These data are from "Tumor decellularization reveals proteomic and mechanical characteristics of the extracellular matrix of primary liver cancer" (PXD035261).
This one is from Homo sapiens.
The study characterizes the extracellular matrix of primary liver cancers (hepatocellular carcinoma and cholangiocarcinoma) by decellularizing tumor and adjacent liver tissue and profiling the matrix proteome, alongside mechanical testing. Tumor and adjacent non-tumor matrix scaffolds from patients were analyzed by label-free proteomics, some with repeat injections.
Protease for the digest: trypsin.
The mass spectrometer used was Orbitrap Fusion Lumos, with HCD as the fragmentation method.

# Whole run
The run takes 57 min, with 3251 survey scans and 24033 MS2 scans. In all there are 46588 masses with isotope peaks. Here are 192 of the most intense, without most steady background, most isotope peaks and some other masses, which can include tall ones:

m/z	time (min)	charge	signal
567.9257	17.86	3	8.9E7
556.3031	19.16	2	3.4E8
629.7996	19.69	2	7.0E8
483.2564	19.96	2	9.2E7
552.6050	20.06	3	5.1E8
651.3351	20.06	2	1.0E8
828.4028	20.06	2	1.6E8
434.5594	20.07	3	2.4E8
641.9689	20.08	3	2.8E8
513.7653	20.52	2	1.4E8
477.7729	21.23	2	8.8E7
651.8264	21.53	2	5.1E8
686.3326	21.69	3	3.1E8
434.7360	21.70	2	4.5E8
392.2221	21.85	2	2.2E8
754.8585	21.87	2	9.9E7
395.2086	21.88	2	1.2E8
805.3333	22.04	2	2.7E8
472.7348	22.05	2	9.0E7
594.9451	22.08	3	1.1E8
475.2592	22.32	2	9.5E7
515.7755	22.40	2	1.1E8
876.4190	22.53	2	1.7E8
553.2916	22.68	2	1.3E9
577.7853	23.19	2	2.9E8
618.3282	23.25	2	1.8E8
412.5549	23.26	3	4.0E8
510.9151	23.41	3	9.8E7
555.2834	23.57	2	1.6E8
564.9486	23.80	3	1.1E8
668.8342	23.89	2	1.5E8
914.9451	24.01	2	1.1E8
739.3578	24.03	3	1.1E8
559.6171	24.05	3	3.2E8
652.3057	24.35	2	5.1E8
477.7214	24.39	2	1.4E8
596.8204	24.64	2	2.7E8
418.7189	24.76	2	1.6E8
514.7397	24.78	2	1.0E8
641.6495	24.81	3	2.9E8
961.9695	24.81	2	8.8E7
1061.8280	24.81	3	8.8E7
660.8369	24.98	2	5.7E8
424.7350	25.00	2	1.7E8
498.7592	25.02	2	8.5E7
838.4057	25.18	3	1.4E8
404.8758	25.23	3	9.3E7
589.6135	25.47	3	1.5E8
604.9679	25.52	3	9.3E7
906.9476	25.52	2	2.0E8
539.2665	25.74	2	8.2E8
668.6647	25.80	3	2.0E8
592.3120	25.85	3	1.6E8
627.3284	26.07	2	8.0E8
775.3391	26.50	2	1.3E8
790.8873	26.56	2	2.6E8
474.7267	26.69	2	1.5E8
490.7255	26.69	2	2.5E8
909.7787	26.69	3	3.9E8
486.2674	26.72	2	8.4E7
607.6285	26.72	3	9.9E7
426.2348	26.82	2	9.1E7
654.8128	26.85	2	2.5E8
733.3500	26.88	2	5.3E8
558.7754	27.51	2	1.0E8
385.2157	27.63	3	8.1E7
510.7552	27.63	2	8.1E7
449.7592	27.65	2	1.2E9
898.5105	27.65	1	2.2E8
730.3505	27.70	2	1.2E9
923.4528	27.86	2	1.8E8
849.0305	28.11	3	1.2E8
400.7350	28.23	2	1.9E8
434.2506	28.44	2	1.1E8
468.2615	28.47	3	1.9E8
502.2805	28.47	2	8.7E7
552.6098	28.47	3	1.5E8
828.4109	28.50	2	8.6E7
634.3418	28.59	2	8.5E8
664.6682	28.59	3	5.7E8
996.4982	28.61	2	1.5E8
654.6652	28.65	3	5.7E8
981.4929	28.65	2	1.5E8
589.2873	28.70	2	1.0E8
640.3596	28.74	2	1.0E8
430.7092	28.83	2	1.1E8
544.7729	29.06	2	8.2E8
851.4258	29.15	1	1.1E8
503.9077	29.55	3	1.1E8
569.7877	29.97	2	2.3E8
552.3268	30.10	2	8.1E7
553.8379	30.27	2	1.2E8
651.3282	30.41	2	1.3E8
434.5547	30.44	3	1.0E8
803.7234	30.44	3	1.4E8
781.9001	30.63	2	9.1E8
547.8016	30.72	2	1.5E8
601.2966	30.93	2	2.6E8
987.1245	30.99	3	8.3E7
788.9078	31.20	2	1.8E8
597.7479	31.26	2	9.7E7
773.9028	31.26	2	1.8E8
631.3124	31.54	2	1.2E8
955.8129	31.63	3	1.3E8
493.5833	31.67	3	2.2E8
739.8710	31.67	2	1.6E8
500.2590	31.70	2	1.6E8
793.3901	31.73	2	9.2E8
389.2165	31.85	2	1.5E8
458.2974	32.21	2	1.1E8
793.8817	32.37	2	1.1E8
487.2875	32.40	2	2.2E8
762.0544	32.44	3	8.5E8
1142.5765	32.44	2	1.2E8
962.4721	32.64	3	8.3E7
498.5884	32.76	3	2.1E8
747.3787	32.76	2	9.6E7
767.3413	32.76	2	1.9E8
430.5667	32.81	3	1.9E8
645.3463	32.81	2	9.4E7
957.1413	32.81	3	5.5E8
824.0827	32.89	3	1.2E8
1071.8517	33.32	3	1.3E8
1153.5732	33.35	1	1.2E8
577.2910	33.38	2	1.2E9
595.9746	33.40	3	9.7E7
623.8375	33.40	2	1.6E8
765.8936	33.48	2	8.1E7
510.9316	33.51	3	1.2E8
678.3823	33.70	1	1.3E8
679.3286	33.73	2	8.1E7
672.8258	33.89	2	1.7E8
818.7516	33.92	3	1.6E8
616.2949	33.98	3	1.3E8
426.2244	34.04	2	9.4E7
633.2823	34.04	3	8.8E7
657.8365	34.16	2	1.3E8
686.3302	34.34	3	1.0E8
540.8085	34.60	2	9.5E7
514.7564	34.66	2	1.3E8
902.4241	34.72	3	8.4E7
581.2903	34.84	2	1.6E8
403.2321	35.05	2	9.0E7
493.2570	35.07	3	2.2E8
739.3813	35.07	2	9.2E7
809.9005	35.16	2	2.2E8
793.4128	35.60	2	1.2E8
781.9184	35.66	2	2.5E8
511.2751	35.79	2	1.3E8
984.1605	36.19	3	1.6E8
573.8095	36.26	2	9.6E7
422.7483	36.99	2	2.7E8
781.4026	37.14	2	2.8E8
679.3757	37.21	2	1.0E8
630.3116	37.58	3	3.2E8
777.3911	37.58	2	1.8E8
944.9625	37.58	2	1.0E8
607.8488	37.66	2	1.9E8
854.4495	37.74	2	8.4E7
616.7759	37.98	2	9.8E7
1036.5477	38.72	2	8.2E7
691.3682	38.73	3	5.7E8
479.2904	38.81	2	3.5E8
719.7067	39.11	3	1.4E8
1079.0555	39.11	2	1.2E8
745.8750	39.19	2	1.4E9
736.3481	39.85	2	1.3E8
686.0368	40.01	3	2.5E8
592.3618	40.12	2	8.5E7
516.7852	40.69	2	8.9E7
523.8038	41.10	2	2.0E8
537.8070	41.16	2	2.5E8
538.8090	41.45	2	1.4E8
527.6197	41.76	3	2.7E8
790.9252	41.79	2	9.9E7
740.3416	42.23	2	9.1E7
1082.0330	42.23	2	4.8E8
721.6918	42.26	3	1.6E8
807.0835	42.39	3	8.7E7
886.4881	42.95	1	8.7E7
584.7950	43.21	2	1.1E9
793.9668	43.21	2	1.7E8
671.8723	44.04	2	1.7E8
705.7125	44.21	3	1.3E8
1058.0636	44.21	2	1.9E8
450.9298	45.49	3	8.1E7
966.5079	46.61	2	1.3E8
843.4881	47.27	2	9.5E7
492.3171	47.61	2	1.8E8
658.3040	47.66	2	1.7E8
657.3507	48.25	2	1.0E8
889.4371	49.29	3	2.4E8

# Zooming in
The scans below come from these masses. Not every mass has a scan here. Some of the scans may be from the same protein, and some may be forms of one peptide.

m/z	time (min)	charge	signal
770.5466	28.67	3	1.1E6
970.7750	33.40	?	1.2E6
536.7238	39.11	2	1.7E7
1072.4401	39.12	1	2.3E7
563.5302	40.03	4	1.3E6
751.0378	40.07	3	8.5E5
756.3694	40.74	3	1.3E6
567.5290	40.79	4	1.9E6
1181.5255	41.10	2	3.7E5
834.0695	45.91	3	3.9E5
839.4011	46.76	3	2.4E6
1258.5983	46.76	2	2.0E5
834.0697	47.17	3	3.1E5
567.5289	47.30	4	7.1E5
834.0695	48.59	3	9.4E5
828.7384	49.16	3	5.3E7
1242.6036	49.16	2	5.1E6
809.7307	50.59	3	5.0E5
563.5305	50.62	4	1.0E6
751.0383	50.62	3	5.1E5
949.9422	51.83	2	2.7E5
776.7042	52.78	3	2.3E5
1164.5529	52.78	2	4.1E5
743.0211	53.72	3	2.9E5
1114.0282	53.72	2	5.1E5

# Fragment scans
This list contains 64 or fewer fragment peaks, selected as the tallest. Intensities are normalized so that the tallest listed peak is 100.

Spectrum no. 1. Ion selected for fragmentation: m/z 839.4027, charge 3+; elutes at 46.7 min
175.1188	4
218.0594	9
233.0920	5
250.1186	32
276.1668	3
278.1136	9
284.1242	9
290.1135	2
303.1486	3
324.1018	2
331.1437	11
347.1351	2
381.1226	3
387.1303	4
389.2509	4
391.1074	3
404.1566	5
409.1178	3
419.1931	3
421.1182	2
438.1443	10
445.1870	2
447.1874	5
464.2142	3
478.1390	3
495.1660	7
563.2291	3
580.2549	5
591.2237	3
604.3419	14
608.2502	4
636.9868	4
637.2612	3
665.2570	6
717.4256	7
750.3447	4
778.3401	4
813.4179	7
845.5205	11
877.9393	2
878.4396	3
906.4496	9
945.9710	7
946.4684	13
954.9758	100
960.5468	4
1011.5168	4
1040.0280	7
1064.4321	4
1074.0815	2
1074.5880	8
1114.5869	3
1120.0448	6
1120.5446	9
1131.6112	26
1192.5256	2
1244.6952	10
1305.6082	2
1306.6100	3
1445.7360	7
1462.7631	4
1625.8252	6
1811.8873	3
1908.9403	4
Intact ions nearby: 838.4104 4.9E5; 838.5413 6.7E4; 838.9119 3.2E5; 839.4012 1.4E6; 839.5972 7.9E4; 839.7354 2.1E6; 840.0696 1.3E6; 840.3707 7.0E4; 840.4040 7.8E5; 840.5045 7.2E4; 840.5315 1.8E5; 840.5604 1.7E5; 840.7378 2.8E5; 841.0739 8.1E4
Peak labels: 175.1188 (y1 +R), 276.1668 (y2 +T), 389.2509 (y3 +L), 604.3419 (y5 +SQ), 717.4256 (y6 +I), 845.5205 (y7 +K), 960.5468 (y8 +D), 1074.5880 (y9 +N), 1131.6112 (y10 +G), 1244.6952 (y11 +L), 1462.7631 (y12 +W(diox)), 1625.8252 (y13 +Y), 813.4179 (y13(2+)), 877.9393 (y14(2+) +E), 1811.8873 (y15 +G), 906.4496 (y15(2+)), 1908.9403 (y16 +P), 954.9758 (y16(2+)), 1011.5168 (y17(2+) +L), 1040.0280 (y18(2+) +G), 1120.0448 (y19(2+) +C(cam)), 278.1136 (b2 +NY), 438.1443 (b3 +C(cam)), 495.1660 (b4 +G), 608.2502 (b5 +L), 1114.5869 (y10-NH3), 1445.7360 (y12-NH3), 945.9710 (y16-H2O(2+)), 946.4684 (y16-NH3(2+)), 421.1182 (b3-NH3), 478.1390 (b4-NH3), 591.2237 (b5-NH3), 250.1186 (a2), 580.2549 (a5), 218.0594 (internal-C(cam)G), 284.1242 (internal-PGE), 324.1018 (internal-YC(cam)), 331.1437 (internal-C(cam)GL), 381.1226 (internal-YC(cam)G), 447.1874 (internal-PGEY), 665.2570 (internal-PGEYW(diox)), 778.3401 (internal-PGEYW(diox)L), 878.4396 (y14(2+) M+1), 1120.5446 (y19(2+) M+1)
Match: NYC(cam)GLPGEYW(diox)LGNDKISQLTR (prob. 90%)

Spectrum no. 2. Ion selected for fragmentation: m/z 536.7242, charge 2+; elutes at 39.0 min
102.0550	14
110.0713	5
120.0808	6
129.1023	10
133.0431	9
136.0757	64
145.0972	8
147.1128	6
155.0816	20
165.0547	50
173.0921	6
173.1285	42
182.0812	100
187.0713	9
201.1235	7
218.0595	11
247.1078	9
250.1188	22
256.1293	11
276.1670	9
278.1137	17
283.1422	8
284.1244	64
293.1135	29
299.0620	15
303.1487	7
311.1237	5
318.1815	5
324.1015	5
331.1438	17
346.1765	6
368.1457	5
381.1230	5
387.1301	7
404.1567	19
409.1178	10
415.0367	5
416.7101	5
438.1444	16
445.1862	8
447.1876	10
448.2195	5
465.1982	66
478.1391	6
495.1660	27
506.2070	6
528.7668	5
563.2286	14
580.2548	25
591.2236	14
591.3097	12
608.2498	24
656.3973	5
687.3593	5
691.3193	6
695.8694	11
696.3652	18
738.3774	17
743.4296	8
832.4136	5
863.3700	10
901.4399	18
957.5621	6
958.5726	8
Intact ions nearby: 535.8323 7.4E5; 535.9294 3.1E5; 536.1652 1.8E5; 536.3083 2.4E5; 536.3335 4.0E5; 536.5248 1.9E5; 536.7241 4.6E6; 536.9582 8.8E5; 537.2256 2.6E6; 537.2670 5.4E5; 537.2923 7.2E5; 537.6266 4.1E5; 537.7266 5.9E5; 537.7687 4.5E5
Against scan 1, this peptide measures about 1443.75 Da lighter. Shared peaks include that scan's b2, b3, b4 and b5. Moved by the same mass: that scan's y16 to 465.1982 (y4 here).
Peak labels: 182.0812 (y1 +Y), 311.1237 (y2 +E), 368.1457 (y3 +G), 465.1982 (y4 +P), 278.1137 (b2 +NY), 438.1444 (b3 +C(cam)), 495.1660 (b4 +G), 608.2498 (b5 +L), 293.1135 (y2-H2O), 447.1876 (y4-H2O), 478.1391 (b4-NH3), 591.2236 (b5-NH3), 250.1188 (a2), 580.2548 (a5), 155.0816 (internal-PG), 187.0713 (internal-GE), 218.0595 (internal-C(cam)G), 284.1244 (internal-PGE), 324.1015 (internal-YC(cam)), 331.1438 (internal-C(cam)GL), 381.1230 (internal-YC(cam)G), 102.0550 (E immonium), 133.0431 (C(cam) immonium), 136.0757 (Y immonium)
Match: NYC(cam)GLPGEY (prob. 99%)

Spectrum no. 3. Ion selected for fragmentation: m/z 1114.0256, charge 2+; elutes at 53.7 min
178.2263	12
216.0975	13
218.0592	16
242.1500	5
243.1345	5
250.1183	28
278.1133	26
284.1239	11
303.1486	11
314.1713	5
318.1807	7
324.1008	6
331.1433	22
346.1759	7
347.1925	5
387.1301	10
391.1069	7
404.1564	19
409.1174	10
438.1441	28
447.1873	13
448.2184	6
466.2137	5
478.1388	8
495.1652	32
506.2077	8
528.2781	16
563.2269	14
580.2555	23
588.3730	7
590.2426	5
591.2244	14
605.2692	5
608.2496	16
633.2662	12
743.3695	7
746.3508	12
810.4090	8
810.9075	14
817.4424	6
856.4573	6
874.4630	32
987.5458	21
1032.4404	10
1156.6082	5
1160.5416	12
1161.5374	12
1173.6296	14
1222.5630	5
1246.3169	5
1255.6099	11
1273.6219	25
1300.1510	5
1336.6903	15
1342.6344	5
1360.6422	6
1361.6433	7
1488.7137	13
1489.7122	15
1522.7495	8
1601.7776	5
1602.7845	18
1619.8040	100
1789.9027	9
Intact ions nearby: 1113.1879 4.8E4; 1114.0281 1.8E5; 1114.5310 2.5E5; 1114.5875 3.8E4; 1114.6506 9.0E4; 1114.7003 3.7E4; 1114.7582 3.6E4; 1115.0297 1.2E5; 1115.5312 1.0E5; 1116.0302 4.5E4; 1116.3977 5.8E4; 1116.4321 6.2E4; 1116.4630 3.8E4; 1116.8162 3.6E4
Against scan 2, the neutral mass is about 1154.60 Da heavier. The peaks in common include that scan's b2, b3, b4 and b5. Moved by the same mass: scan 2's y1 to 1336.6903 (y11 here), y3 to 1522.7495 (y13 here), y4 to 1619.8040 (y14 here).
Peak labels: 347.1925 (y3 +SQL), 588.3730 (y5 +KI), 817.4424 (y7 +ND), 874.4630 (y8 +G), 987.5458 (y9 +L), 1173.6296 (y10 +W), 1336.6903 (y11 +Y), 1522.7495 (y13 +GE), 1619.8040 (y14 +P), 810.4090 (y14(2+)), 1789.9027 (y16 +GL), 278.1133 (b2 +NY), 438.1441 (b3 +C(cam)), 495.1652 (b4 +G), 608.2496 (b5 +L), 242.1500 (y2-H2O), 243.1345 (y2-NH3), 856.4573 (y8-H2O), 1156.6082 (y10-NH3), 1602.7845 (y14-NH3), 478.1388 (b4-NH3), 590.2426 (b5-H2O), 591.2244 (b5-NH3), 250.1183 (a2), 580.2555 (a5), 216.0975 (internal-SQ), 218.0592 (internal-C(cam)G), 284.1239 (internal-PGE), 324.1008 (internal-YC(cam)), 331.1433 (internal-C(cam)GL), 447.1873 (internal-PGEY), 633.2662 (internal-PGEYW), 746.3508 (internal-PGEYWL), 810.9075 (y14(2+) M+1)
Match: NYC(cam)GLPGEYWLGNDKISQL (prob. 99%)

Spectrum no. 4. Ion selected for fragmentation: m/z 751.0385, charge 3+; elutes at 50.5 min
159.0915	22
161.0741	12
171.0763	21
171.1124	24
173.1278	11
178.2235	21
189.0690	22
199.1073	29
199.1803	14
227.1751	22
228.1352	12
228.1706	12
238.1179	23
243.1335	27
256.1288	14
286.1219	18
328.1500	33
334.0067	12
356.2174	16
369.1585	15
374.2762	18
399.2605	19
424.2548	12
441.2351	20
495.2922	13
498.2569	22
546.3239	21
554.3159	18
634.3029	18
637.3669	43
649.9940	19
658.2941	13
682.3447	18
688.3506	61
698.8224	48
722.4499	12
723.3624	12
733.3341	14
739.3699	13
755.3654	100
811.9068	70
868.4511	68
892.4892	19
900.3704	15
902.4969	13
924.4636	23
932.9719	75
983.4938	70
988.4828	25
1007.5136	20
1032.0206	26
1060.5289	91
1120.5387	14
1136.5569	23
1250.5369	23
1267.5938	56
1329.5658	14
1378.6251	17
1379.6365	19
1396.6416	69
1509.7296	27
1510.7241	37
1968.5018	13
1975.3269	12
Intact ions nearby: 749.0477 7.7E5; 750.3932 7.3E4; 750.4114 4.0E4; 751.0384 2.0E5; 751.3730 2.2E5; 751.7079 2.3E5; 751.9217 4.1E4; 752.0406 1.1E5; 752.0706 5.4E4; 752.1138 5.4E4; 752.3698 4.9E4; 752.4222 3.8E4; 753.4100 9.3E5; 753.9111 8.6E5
Peak labels: 374.2762 (y3 +KVK), 546.3239 (y5 +GD), 892.4892 (y7 +W(diox)K), 1007.5136 (y8 +D), 1136.5569 (y9 +E), 1267.5938 (y10 +M), 634.3029 (y10(2+)), 1396.6416 (y11 +E), 698.8224 (y11(2+)), 1509.7296 (y12 +I), 755.3654 (y12(2+)), 811.9068 (y13(2+) +L), 868.4511 (y14(2+) +L), 932.9719 (y15(2+) +E), 983.4938 (y16(2+) +T), 1032.0206 (y17(2+) +P), 688.3506 (y17(3+)), 1060.5289 (y18(2+) +G), 189.0690 (b2 +MG), 286.1219 (b3 +P), 228.1706 (y2-H2O), 1378.6251 (y11-H2O), 924.4636 (y15-NH3(2+)), 369.1585 (b4-H2O), 161.0741 (a2), 171.1124 (internal-PT-CO), 199.1073 (internal-PT), 199.1803 (internal-LL-CO), 227.1751 (internal-LL), 238.1179 (internal-GPT-H2O), 243.1335 (internal-EL), 256.1288 (internal-GPT), 328.1500 (internal-PTE), 356.2174 (internal-ELL), 441.2351 (internal-PTEL), 554.3159 (internal-PTELL), 159.0915 (W immonium), 1379.6365 (y11-H2O M+1), 1510.7241 (y12 M+1)
Match: MGPTELLIEMEDW(diox)KGDKVK (prob. 90%)

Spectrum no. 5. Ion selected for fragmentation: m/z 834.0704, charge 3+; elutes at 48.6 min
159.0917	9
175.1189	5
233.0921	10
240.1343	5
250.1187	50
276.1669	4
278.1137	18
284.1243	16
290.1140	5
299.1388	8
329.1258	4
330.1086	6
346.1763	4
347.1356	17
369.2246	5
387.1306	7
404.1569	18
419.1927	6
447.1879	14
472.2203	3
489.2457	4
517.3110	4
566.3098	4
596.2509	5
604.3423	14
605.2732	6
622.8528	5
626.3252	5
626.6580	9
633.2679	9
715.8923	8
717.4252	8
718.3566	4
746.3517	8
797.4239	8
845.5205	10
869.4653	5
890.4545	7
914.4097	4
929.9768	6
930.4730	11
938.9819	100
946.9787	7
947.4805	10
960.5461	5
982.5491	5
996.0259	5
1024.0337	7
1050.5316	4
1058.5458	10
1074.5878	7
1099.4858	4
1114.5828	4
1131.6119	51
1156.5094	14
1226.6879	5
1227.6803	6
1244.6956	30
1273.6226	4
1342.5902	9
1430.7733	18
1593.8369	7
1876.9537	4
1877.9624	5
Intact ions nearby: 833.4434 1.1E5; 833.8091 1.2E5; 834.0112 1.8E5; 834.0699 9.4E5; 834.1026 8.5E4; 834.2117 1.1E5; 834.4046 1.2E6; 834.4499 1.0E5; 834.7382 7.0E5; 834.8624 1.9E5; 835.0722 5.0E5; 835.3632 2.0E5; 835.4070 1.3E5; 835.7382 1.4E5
Peak labels: no ion series assigned
Match: no reliable match

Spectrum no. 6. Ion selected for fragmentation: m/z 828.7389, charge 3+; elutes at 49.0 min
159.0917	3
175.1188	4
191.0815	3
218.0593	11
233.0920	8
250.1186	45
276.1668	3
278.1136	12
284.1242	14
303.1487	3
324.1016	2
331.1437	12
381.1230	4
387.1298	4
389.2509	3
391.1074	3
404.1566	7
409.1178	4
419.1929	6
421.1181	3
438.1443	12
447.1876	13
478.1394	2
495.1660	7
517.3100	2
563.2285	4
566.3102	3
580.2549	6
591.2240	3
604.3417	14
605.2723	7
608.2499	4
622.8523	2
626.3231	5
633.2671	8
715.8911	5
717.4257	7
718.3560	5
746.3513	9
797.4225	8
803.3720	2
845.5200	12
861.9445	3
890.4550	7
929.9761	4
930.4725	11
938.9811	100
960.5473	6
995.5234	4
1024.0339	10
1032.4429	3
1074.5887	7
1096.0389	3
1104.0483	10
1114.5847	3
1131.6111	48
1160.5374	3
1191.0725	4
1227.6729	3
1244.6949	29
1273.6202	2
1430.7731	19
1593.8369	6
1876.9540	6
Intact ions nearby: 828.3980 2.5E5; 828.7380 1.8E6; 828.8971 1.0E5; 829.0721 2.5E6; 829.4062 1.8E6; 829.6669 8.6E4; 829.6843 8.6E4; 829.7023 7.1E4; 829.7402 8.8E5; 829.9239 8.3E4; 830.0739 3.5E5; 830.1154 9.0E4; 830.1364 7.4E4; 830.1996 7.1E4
Relative to scan 1, the neutral mass is about 31.99 Da lighter. The peaks in common include that scan's y3, y5, y6, y7, y8, y9, y10 and y11. Moved by the same mass, divided by the ion's charge: that scan's y12 to 1430.7731, y13 to 1593.8369, y13(2+) to 797.4225, y14(2+) to 861.9445, y15(2+) to 890.4550.
Peak labels: 175.1188 (y1 +R), 276.1668 (y2 +T), 389.2509 (y3 +L), 517.3100 (y4 +Q), 604.3417 (y5 +S), 717.4257 (y6 +I), 845.5200 (y7 +K), 960.5473 (y8 +D), 1074.5887 (y9 +N), 1131.6111 (y10 +G), 566.3102 (y10(2+)), 1244.6949 (y11 +L), 622.8523 (y11(2+)), 1430.7731 (y12 +W), 715.8911 (y12(2+)), 1593.8369 (y13 +Y), 797.4225 (y13(2+)), 861.9445 (y14(2+) +E), 890.4550 (y15(2+) +G), 1876.9540 (y16 +P), 938.9811 (y16(2+)), 995.5234 (y17(2+) +L), 1024.0339 (y18(2+) +G), 1104.0483 (y19(2+) +C(cam)), 278.1136 (b2 +NY), 438.1443 (b3 +C(cam)), 495.1660 (b4 +G), 608.2499 (b5 +L), 1114.5847 (y10-NH3), 1227.6729 (y11-NH3), 929.9761 (y16-H2O(2+)), 930.4725 (y16-NH3(2+)), 421.1181 (b3-NH3), 478.1394 (b4-NH3), 591.2240 (b5-NH3), 250.1186 (a2), 580.2549 (a5), 218.0593 (internal-C(cam)G), 284.1242 (internal-PGE), 324.1016 (internal-YC(cam)), 331.1437 (internal-C(cam)GL), 381.1230 (internal-YC(cam)G), 447.1876 (internal-PGEY), 633.2671 (internal-PGEYW), 746.3513 (internal-PGEYWL), 159.0917 (W immonium)
Match: NYC(cam)GLPGEYWLGNDKISQLTR (prob. 99%)

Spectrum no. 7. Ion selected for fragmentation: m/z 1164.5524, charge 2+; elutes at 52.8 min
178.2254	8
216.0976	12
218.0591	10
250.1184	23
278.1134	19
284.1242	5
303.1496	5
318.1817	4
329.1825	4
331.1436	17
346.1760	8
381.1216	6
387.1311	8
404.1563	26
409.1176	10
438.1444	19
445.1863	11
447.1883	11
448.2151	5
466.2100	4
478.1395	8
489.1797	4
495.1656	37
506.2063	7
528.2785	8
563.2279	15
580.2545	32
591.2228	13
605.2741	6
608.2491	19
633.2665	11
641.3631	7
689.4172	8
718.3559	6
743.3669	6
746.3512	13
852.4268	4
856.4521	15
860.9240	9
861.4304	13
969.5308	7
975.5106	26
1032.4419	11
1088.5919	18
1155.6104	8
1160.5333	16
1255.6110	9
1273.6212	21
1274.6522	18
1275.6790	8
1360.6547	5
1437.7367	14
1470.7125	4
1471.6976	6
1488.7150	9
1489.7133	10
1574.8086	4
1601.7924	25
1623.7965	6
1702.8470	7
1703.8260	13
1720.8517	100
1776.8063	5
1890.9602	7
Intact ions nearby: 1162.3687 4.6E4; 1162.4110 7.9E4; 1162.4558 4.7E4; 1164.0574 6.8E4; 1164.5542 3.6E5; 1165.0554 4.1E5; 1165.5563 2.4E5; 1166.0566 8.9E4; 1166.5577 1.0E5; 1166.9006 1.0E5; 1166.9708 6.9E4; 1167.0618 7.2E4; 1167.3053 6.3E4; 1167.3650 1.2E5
Relative to scan 3, this peptide measures about 101.05 Da heavier. Shared peaks include that scan's b2, b3, b4 and b5. Moved by the same mass: that scan's y5 to 689.4172 (y6 here), y8 to 975.5106 (y9 here), y9 to 1088.5919 (y10 here), y11 to 1437.7367 (y12 here), y13 to 1623.7965 (y14 here).
Peak labels: 689.4172 (y6), 975.5106 (y9 +GND), 1088.5919 (y10 +L), 1437.7367 (y12 +YW), 1623.7965 (y14 +GE), 1720.8517 (y15 +P), 860.9240 (y15(2+)), 1890.9602 (y17 +GL), 278.1134 (b2 +NY), 438.1444 (b3 +C(cam)), 495.1656 (b4 +G), 608.2491 (b5 +L), 1702.8470 (y15-H2O), 1703.8260 (y15-NH3), 478.1395 (b4-NH3), 591.2228 (b5-NH3), 250.1184 (a2), 580.2545 (a5), 216.0976 (internal-SQ), 218.0591 (internal-C(cam)G), 284.1242 (internal-PGE), 329.1825 (internal-ISQ), 331.1436 (internal-C(cam)GL), 381.1216 (internal-YC(cam)G), 447.1883 (internal-PGEY), 633.2665 (internal-PGEYW), 746.3512 (internal-PGEYWL), 861.4304 (y15(2+) M+1)
Match: NYC(cam)GLPGEYWLGNDKISQLT (prob. 99%)

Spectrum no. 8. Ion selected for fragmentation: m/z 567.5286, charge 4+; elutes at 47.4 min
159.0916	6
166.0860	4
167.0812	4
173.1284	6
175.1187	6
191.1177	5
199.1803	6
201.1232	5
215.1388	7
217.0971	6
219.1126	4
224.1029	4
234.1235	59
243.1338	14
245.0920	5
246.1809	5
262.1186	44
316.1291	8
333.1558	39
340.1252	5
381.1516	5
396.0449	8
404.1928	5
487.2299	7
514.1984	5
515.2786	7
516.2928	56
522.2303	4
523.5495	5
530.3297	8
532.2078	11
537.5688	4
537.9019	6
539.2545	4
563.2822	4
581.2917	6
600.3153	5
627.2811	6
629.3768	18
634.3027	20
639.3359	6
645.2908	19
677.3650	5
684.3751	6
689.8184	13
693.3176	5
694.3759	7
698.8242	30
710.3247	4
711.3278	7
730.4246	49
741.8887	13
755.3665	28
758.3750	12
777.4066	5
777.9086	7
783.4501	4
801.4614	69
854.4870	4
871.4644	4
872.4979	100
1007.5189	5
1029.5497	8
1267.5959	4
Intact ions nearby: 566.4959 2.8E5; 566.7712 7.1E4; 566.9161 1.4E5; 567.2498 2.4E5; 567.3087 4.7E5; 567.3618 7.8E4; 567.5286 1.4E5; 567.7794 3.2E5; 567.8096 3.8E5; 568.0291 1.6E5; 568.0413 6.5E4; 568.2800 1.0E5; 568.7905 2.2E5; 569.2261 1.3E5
Peak labels: 246.1809 (y2 +VK), 1007.5189 (y8), 1267.5959 (y10 +ME), 634.3027 (y10(2+)), 698.8242 (y11(2+) +E), 755.3665 (y12(2+) +I), 532.2078 (b5), 645.2908 (b6 +L), 758.3750 (b7 +L), 871.4644 (b8 +I), 689.8184 (y11-H2O(2+)), 514.1984 (b5-H2O), 581.2917 (b6-CH4SO), 627.2811 (b6-H2O), 694.3759 (b7-CH4SO), 404.1928 (internal-W(diox)KG), 159.0916 (W immonium)
Match: M(ox)GPTELLIEMEDW(diox)KGDKVK (prob. 20%); alternatively MGP(ox)TELLIEMEDW(diox)KGDKVK (prob. 15%); alternatively none of these (prob. 65%)

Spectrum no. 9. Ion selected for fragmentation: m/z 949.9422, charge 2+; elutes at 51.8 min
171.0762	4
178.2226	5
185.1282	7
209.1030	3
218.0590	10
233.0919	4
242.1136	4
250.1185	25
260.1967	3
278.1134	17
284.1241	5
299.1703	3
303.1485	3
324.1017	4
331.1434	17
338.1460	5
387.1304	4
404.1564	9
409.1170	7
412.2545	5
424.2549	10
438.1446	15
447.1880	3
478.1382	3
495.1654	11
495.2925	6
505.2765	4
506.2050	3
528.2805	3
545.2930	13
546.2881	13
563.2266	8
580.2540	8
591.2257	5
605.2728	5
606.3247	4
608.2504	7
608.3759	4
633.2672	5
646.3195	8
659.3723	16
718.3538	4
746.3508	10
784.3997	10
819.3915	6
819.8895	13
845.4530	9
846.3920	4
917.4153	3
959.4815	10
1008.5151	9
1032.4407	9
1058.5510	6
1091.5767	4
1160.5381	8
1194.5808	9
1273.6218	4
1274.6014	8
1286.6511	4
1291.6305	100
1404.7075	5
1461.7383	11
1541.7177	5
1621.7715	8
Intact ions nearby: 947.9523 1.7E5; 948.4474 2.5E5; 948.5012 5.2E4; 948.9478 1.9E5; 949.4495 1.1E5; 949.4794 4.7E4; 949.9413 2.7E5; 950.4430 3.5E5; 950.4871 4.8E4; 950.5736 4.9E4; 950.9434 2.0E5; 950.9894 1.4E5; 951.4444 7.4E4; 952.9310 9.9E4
Relative to scan 3, this peptide measures about 328.17 Da lighter. Recurring here: that scan's b2, b3, b4 and b5. Shifted by that mass: that scan's y8 to 546.2881 (y5 here), y9 to 659.3723 (y6 here), y10 to 845.4530 (y7 here), y11 to 1008.5151 (y8 here), y13 to 1194.5808 (y10 here).
Peak labels: 260.1967 (y2 +KI), 546.2881 (y5 +GND), 659.3723 (y6 +L), 845.4530 (y7 +W), 1008.5151 (y8 +Y), 1194.5808 (y10 +GE), 1291.6305 (y11 +P), 646.3195 (y11(2+)), 1404.7075 (y12 +L), 1461.7383 (y13 +G), 1621.7715 (y14 +C(cam)), 278.1134 (b2 +NY), 438.1446 (b3 +C(cam)), 495.1654 (b4 +G), 608.2504 (b5 +L), 528.2805 (y5-H2O), 1273.6218 (y11-H2O), 1274.6014 (y11-NH3), 478.1382 (b4-NH3), 591.2257 (b5-NH3), 250.1185 (a2), 580.2540 (a5), 218.0590 (internal-C(cam)G), 284.1241 (internal-PGE), 324.1017 (internal-YC(cam)), 331.1434 (internal-C(cam)GL), 447.1880 (internal-PGEY), 633.2672 (internal-PGEYW), 746.3508 (internal-PGEYWL)
Match: NYC(cam)GLPGEYWLGNDKI (prob. 99%)

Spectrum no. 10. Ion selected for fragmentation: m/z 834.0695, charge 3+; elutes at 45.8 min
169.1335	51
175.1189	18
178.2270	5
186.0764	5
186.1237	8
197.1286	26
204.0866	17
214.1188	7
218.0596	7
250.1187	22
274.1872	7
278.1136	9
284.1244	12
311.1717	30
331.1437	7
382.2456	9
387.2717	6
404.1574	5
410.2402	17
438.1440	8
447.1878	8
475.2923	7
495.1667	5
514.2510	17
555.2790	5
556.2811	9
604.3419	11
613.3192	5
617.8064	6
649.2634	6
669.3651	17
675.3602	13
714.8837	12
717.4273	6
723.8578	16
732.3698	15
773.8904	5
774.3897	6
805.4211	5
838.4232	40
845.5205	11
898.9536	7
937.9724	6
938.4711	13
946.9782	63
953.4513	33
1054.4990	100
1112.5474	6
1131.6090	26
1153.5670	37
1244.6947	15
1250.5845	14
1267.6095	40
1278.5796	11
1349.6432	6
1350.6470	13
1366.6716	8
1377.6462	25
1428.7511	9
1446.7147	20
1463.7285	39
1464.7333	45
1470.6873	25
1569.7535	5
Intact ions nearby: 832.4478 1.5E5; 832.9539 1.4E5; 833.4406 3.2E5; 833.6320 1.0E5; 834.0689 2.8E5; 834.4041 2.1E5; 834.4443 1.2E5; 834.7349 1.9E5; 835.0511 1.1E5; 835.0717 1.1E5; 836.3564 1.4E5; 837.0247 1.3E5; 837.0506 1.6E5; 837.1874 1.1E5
Peak labels: 175.1189 (y1 +R), 604.3419 (y5), 717.4273 (y6 +I), 845.5205 (y7 +K), 1131.6090 (y10 +GND), 1244.6947 (y11 +L), 946.9782 (y16(2+)), 278.1136 (b2 +NY), 438.1440 (b3 +C(cam)), 495.1667 (b4 +G), 186.1237 (y3-H2O(2+)), 937.9724 (y16-H2O(2+)), 938.4711 (y16-NH3(2+)), 250.1187 (a2), 331.1437 (internal-C(cam)GL), 649.2634 (internal-P(ox)GEYW)
Match: NYC(cam)GLP(ox)GEYWLGNDKISQLTR (prob. 40%); alternatively NYC(cam)GLPGEYW(ox)LGNDKISQLTR (prob. 35%); alternatively none of these (prob. 25%)

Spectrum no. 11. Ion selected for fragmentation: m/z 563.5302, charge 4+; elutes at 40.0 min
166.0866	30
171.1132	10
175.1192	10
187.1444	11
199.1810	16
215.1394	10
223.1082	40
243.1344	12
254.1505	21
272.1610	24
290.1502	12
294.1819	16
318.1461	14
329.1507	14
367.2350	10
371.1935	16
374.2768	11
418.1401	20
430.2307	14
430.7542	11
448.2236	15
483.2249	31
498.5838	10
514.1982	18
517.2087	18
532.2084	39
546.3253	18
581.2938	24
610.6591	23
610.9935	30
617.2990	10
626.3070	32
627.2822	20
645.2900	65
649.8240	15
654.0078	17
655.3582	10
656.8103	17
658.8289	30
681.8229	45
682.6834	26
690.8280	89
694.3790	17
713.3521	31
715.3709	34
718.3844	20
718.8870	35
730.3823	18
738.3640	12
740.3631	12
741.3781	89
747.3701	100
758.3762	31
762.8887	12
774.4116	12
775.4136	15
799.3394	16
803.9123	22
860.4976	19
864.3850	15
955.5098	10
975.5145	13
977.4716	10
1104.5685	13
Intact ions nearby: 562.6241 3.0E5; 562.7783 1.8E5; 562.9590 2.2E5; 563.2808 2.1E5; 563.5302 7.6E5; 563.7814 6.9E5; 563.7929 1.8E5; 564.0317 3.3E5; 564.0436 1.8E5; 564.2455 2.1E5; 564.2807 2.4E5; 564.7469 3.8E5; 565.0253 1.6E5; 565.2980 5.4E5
Peak labels: 374.2768 (y3 +KVK), 546.3253 (y5 +GD), 860.4976 (y7 +WK), 430.7542 (y7(2+)), 1104.5685 (y9 +ED), 626.3070 (y10(2+) +M(ox)), 690.8280 (y11(2+) +E), 747.3701 (y12(2+) +I), 498.5838 (y12(3+)), 803.9123 (y13(2+) +L), 532.2084 (b5), 645.2900 (b6 +L), 758.3762 (b7 +L), 617.2990 (y10-H2O(2+)), 658.8289 (y11-CH4SO(2+)), 681.8229 (y11-H2O(2+)), 715.3709 (y12-CH4SO(2+)), 738.3640 (y12-H2O(2+)), 514.1982 (b5-H2O), 581.2938 (b6-CH4SO), 627.2822 (b6-H2O), 694.3790 (b7-CH4SO), 740.3631 (b7-H2O), 730.3823 (a7)
Match: M(ox)GPTELLIEM(ox)EDWKGDKVK (prob. 99%)

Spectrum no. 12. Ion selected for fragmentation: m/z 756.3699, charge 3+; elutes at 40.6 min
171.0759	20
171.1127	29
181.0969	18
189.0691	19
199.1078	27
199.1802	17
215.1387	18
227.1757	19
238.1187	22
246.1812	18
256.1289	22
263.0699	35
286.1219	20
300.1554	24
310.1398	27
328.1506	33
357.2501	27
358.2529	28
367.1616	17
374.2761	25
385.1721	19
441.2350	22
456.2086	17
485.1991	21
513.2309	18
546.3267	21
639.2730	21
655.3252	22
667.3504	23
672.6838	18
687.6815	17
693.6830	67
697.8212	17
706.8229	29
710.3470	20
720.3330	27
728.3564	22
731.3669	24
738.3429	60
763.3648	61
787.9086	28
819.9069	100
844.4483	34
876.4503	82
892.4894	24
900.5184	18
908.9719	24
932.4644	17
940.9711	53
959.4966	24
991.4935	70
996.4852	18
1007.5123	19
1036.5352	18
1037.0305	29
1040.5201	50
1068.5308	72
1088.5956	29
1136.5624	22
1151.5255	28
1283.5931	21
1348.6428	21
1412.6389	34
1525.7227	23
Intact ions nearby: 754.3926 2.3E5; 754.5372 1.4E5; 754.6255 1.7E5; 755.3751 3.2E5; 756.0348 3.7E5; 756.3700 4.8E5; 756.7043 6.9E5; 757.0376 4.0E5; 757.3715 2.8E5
Compared with scan 4, the neutral mass is about 15.99 Da heavier. Recurring here: that scan's b2, b3, y3, y5, y7, y8 and y9. Moved by the same mass, divided by the ion's charge: scan 4's y10 to 1283.5931, y11 to 1412.6389, y11(2+) to 706.8229, y12 to 1525.7227, y12(2+) to 763.3648.
Peak labels: 246.1812 (y2 +VK), 374.2761 (y3 +K), 546.3267 (y5 +GD), 892.4894 (y7 +W(diox)K), 1007.5123 (y8 +D), 1136.5624 (y9 +E), 1283.5931 (y10 +M(ox)), 1412.6389 (y11 +E), 706.8229 (y11(2+)), 1525.7227 (y12 +I), 763.3648 (y12(2+)), 819.9069 (y13(2+) +L), 876.4503 (y14(2+) +L), 940.9711 (y15(2+) +E), 991.4935 (y16(2+) +T), 693.6830 (y17(3+) +P), 1068.5308 (y18(2+) +G), 189.0691 (b2 +MG), 286.1219 (b3 +P), 357.2501 (y3-NH3), 1348.6428 (y11-CH4SO), 697.8212 (y11-H2O(2+)), 731.3669 (y12-CH4SO(2+)), 787.9086 (y13-CH4SO(2+)), 844.4483 (y14-CH4SO(2+)), 908.9719 (y15-CH4SO(2+)), 932.4644 (y15-NH3(2+)), 959.4966 (y16-CH4SO(2+)), 1036.5352 (y18-CH4SO(2+)), 171.1127 (internal-PT-CO), 181.0969 (internal-PT-H2O), 199.1078 (internal-PT), 199.1802 (internal-LL-CO), 227.1757 (internal-LL), 238.1187 (internal-GPT-H2O), 256.1289 (internal-GPT), 310.1398 (internal-PTE-H2O), 328.1506 (internal-PTE), 385.1721 (internal-GPTE), 441.2350 (internal-PTEL), 1037.0305 (y18-CH4SO(2+) M+1)
Match: MGPTELLIEM(ox)EDW(diox)KGDKVK (prob. 85%); alternatively none of these (prob. 15%)

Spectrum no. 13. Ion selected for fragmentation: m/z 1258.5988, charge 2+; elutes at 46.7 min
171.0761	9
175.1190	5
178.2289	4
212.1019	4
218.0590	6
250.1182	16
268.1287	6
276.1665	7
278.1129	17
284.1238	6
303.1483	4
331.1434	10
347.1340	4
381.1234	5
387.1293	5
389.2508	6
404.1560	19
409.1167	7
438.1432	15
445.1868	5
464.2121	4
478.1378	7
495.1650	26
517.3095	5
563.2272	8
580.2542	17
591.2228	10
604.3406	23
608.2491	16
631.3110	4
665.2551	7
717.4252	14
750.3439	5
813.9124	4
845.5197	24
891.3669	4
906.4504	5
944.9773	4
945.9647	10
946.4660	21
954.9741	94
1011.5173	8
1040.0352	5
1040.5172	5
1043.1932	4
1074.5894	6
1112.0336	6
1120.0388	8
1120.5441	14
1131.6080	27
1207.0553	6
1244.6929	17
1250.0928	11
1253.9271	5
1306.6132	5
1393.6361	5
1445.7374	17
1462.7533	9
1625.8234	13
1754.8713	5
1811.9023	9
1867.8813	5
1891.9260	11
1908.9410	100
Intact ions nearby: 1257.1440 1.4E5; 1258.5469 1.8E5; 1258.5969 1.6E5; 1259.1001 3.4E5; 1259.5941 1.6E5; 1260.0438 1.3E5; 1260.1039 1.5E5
The same neutral mass as scan 1, at another charge and at about the same time. Recurring here: that scan's y13, y15, y15(2+), y16, y16(2+), y17(2+), y18(2+) and y19(2+).
Peak labels: 175.1190 (y1 +R), 276.1665 (y2 +T), 389.2508 (y3 +L), 517.3095 (y4 +Q), 604.3406 (y5 +S), 717.4252 (y6 +I), 845.5197 (y7 +K), 1074.5894 (y9 +ND), 1131.6080 (y10 +G), 1244.6929 (y11 +L), 1462.7533 (y12 +W(diox)), 1625.8234 (y13 +Y), 1754.8713 (y14 +E), 1811.9023 (y15 +G), 906.4504 (y15(2+)), 1908.9410 (y16 +P), 954.9741 (y16(2+)), 1011.5173 (y17(2+) +L), 1040.0352 (y18(2+) +G), 1120.0388 (y19(2+) +C(cam)), 278.1129 (b2 +NY), 438.1432 (b3 +C(cam)), 495.1650 (b4 +G), 608.2491 (b5 +L), 891.3669 (b8 +PGE), 1445.7374 (y12-NH3), 1891.9260 (y16-NH3), 945.9647 (y16-H2O(2+)), 946.4660 (y16-NH3(2+)), 478.1378 (b4-NH3), 591.2228 (b5-NH3), 250.1182 (a2), 580.2542 (a5), 1250.0928 (parent-NH3(2+)), 218.0590 (internal-C(cam)G), 284.1238 (internal-PGE), 331.1434 (internal-C(cam)GL), 381.1234 (internal-YC(cam)G), 665.2551 (internal-PGEYW(diox)), 1120.5441 (y19(2+) M+1)
Match: NYC(cam)GLPGEYW(diox)LGNDKISQLTR (prob. 90%)

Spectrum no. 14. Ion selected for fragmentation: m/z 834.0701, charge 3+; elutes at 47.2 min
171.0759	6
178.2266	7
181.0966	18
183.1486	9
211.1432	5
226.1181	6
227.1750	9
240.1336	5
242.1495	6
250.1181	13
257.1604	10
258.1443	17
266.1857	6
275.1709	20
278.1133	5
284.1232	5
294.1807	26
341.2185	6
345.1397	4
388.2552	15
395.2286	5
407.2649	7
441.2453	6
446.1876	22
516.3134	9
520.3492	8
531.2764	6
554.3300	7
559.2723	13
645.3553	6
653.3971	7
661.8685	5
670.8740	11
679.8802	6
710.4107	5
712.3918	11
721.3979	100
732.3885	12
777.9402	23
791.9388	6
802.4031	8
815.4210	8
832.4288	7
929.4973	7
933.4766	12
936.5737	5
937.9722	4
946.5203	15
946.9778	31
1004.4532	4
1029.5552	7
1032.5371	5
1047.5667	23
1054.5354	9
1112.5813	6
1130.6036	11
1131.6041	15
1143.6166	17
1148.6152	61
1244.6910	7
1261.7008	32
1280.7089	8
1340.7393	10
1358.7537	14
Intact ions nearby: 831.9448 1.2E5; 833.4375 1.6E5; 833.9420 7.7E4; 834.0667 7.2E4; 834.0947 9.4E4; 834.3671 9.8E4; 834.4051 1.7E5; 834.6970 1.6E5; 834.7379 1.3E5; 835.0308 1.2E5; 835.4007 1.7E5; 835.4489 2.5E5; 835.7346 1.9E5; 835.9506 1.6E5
Peak labels: 1131.6041 (y10), 1244.6910 (y11 +L), 946.9778 (y16(2+)), 278.1133 (b2 +NY), 937.9722 (y16-H2O(2+)), 250.1181 (a2)
Match: NYC(cam)GLP(ox)GEYWLGNDKISQLTR (prob. 35%); alternatively none of these (prob. 65%)

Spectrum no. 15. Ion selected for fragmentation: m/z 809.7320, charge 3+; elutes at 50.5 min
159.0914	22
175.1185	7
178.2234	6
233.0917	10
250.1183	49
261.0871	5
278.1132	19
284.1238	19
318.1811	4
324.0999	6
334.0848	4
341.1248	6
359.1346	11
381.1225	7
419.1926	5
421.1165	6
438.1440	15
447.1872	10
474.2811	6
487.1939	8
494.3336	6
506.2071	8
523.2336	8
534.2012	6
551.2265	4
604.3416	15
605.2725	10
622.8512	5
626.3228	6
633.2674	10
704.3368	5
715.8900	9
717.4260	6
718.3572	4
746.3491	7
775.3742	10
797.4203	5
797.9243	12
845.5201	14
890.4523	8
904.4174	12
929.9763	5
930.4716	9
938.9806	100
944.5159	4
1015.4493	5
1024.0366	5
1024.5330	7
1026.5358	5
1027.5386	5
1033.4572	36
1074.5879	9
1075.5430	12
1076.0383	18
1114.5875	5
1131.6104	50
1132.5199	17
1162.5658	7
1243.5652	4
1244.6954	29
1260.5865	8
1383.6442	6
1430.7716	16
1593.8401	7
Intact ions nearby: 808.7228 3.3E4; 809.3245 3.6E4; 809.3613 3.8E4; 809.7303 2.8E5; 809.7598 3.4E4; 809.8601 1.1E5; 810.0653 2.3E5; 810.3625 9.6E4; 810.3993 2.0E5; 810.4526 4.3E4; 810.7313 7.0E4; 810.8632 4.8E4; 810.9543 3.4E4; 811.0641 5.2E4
Relative to scan 6, this peptide measures about 57.02 Da lighter. Recurring here: that scan's y11(2+), y12, y12(2+), y13, y13(2+), y15(2+), y16(2+) and y18(2+). Moved by the same mass, divided by the ion's charge: scan 6's b3 to 381.1225, b4 to 438.1440, b5 to 551.2265, y19(2+) to 1075.5430.
Peak labels: 175.1185 (y1 +R), 604.3416 (y5), 717.4260 (y6 +I), 845.5201 (y7 +K), 1074.5879 (y9 +ND), 1131.6104 (y10 +G), 1244.6954 (y11 +L), 622.8512 (y11(2+)), 1430.7716 (y12 +W), 715.8900 (y12(2+)), 1593.8401 (y13 +Y), 797.4203 (y13(2+)), 890.4523 (y15(2+) +GE), 938.9806 (y16(2+) +P), 1024.0366 (y18(2+) +GL), 1075.5430 (y19(2+) +C), 278.1132 (b2 +NY), 381.1225 (b3 +C), 438.1440 (b4 +G), 551.2265 (b5 +L), 1114.5875 (y10-NH3), 929.9763 (y16-H2O(2+)), 930.4716 (y16-NH3(2+)), 261.0871 (b2-NH3), 421.1165 (b4-NH3), 534.2012 (b5-NH3), 250.1183 (a2), 523.2336 (a5), 284.1238 (internal-PGE), 324.0999 (internal-YCG), 447.1872 (internal-PGEY), 633.2674 (internal-PGEYW), 746.3491 (internal-PGEYWL), 159.0914 (W immonium), 1024.5330 (y18(2+) M+1), 1076.0383 (y19(2+) M+1)
Match: NYCGLPGEYWLGNDKISQLTR (prob. 99%)

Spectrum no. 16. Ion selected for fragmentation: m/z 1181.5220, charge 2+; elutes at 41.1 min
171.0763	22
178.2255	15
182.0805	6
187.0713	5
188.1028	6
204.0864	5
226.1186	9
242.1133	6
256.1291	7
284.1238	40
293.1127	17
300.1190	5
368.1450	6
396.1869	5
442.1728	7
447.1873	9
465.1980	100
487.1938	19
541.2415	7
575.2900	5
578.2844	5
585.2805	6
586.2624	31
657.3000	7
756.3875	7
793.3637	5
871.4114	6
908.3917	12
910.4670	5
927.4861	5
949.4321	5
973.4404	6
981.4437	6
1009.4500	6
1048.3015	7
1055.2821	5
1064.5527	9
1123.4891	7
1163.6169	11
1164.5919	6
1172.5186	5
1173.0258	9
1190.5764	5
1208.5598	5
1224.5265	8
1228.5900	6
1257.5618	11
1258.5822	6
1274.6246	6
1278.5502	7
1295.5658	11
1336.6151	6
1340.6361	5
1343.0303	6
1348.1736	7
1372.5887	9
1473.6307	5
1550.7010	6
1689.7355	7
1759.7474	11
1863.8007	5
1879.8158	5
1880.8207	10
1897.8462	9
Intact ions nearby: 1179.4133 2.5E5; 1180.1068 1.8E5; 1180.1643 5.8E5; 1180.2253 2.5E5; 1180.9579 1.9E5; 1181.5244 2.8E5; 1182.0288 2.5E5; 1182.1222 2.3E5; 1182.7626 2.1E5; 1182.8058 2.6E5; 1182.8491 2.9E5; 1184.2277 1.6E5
Relative to scan 2, this peptide measures about 1289.60 Da heavier. Recurring here: scan 2's y1, y3 and y4. Shifted by that mass: that scan's b5 to 1897.8462 (b18 here).
Peak labels: 182.0805 (y1 +Y), 368.1450 (y3 +GE), 465.1980 (y4 +P), 578.2844 (y5 +L), 1257.5618 (y11), 1372.5887 (y12 +D), 1473.6307 (y13 +T), 1759.7474 (y16 +ATN), 1897.8462 (b18), 949.4321 (b18(2+)), 293.1127 (y2-H2O), 447.1873 (y4-H2O), 487.1938 (b5-NH3), 585.2805 (b6-H2O), 586.2624 (b6-NH3), 657.3000 (b7-NH3), 871.4114 (b9-H2O), 973.4404 (b10-NH3), 1550.7010 (b15-NH3), 1879.8158 (b18-H2O), 1880.8207 (b18-NH3), 1172.5186 (parent-H2O(2+)), 1173.0258 (parent-NH3(2+)), 187.0713 (internal-GE), 284.1238 (internal-PGE)
Match: QGFGNVATNTDGKNYC(cam)GLPGEY (prob. 90%)

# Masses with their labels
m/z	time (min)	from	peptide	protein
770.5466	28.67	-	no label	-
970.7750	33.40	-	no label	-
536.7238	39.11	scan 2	NYC(cam)GLPGEY	FGB
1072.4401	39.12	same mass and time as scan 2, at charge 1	NYC(cam)GLPGEY	FGB
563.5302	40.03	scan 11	M(ox)GPTELLIEM(ox)EDWKGDKVK	FGB
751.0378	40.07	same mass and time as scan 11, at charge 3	M(ox)GPTELLIEM(ox)EDWKGDKVK	FGB
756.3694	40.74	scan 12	MGPTELLIEM(ox)EDW(diox)KGDKVK	FGB
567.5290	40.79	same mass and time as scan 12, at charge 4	MGPTELLIEM(ox)EDW(diox)KGDKVK	FGB
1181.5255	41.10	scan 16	QGFGNVATNTDGKNYC(cam)GLPGEY	FGB
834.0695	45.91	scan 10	NYC(cam)GLP(ox)GEYWLGNDKISQLTR (only a guess)	FGB, if the peptide is right
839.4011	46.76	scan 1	NYC(cam)GLPGEYW(diox)LGNDKISQLTR	FGB
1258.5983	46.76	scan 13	NYC(cam)GLPGEYW(diox)LGNDKISQLTR	FGB
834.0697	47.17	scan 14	NYC(cam)GLP(ox)GEYWLGNDKISQLTR (only a guess)	FGB, if the peptide is right
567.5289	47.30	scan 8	M(ox)GPTELLIEMEDW(diox)KGDKVK (only a guess)	FGB, if the peptide is right
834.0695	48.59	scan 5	no label	-
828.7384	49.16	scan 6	NYC(cam)GLPGEYWLGNDKISQLTR	FGB
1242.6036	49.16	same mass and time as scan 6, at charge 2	NYC(cam)GLPGEYWLGNDKISQLTR	FGB
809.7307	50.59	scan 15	NYCGLPGEYWLGNDKISQLTR	FGB
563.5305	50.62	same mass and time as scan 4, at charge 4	MGPTELLIEMEDW(diox)KGDKVK	FGB
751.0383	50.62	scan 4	MGPTELLIEMEDW(diox)KGDKVK	FGB
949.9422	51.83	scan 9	NYC(cam)GLPGEYWLGNDKI	FGB
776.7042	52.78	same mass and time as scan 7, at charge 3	NYC(cam)GLPGEYWLGNDKISQLT	FGB
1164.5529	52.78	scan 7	NYC(cam)GLPGEYWLGNDKISQLT	FGB
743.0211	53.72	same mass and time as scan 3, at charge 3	NYC(cam)GLPGEYWLGNDKISQL	FGB
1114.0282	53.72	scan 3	NYC(cam)GLPGEYWLGNDKISQL	FGB

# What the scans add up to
- Scans 1, 2, 3, 4, 6, 7, 9, 11, 12, 13, 15 and 16: 7 peptides of Fibrinogen beta chain (FGB, P02675). These scans cover residues 301-353 of its 491 residues. Scans 8, 10 and 14 may belong here too.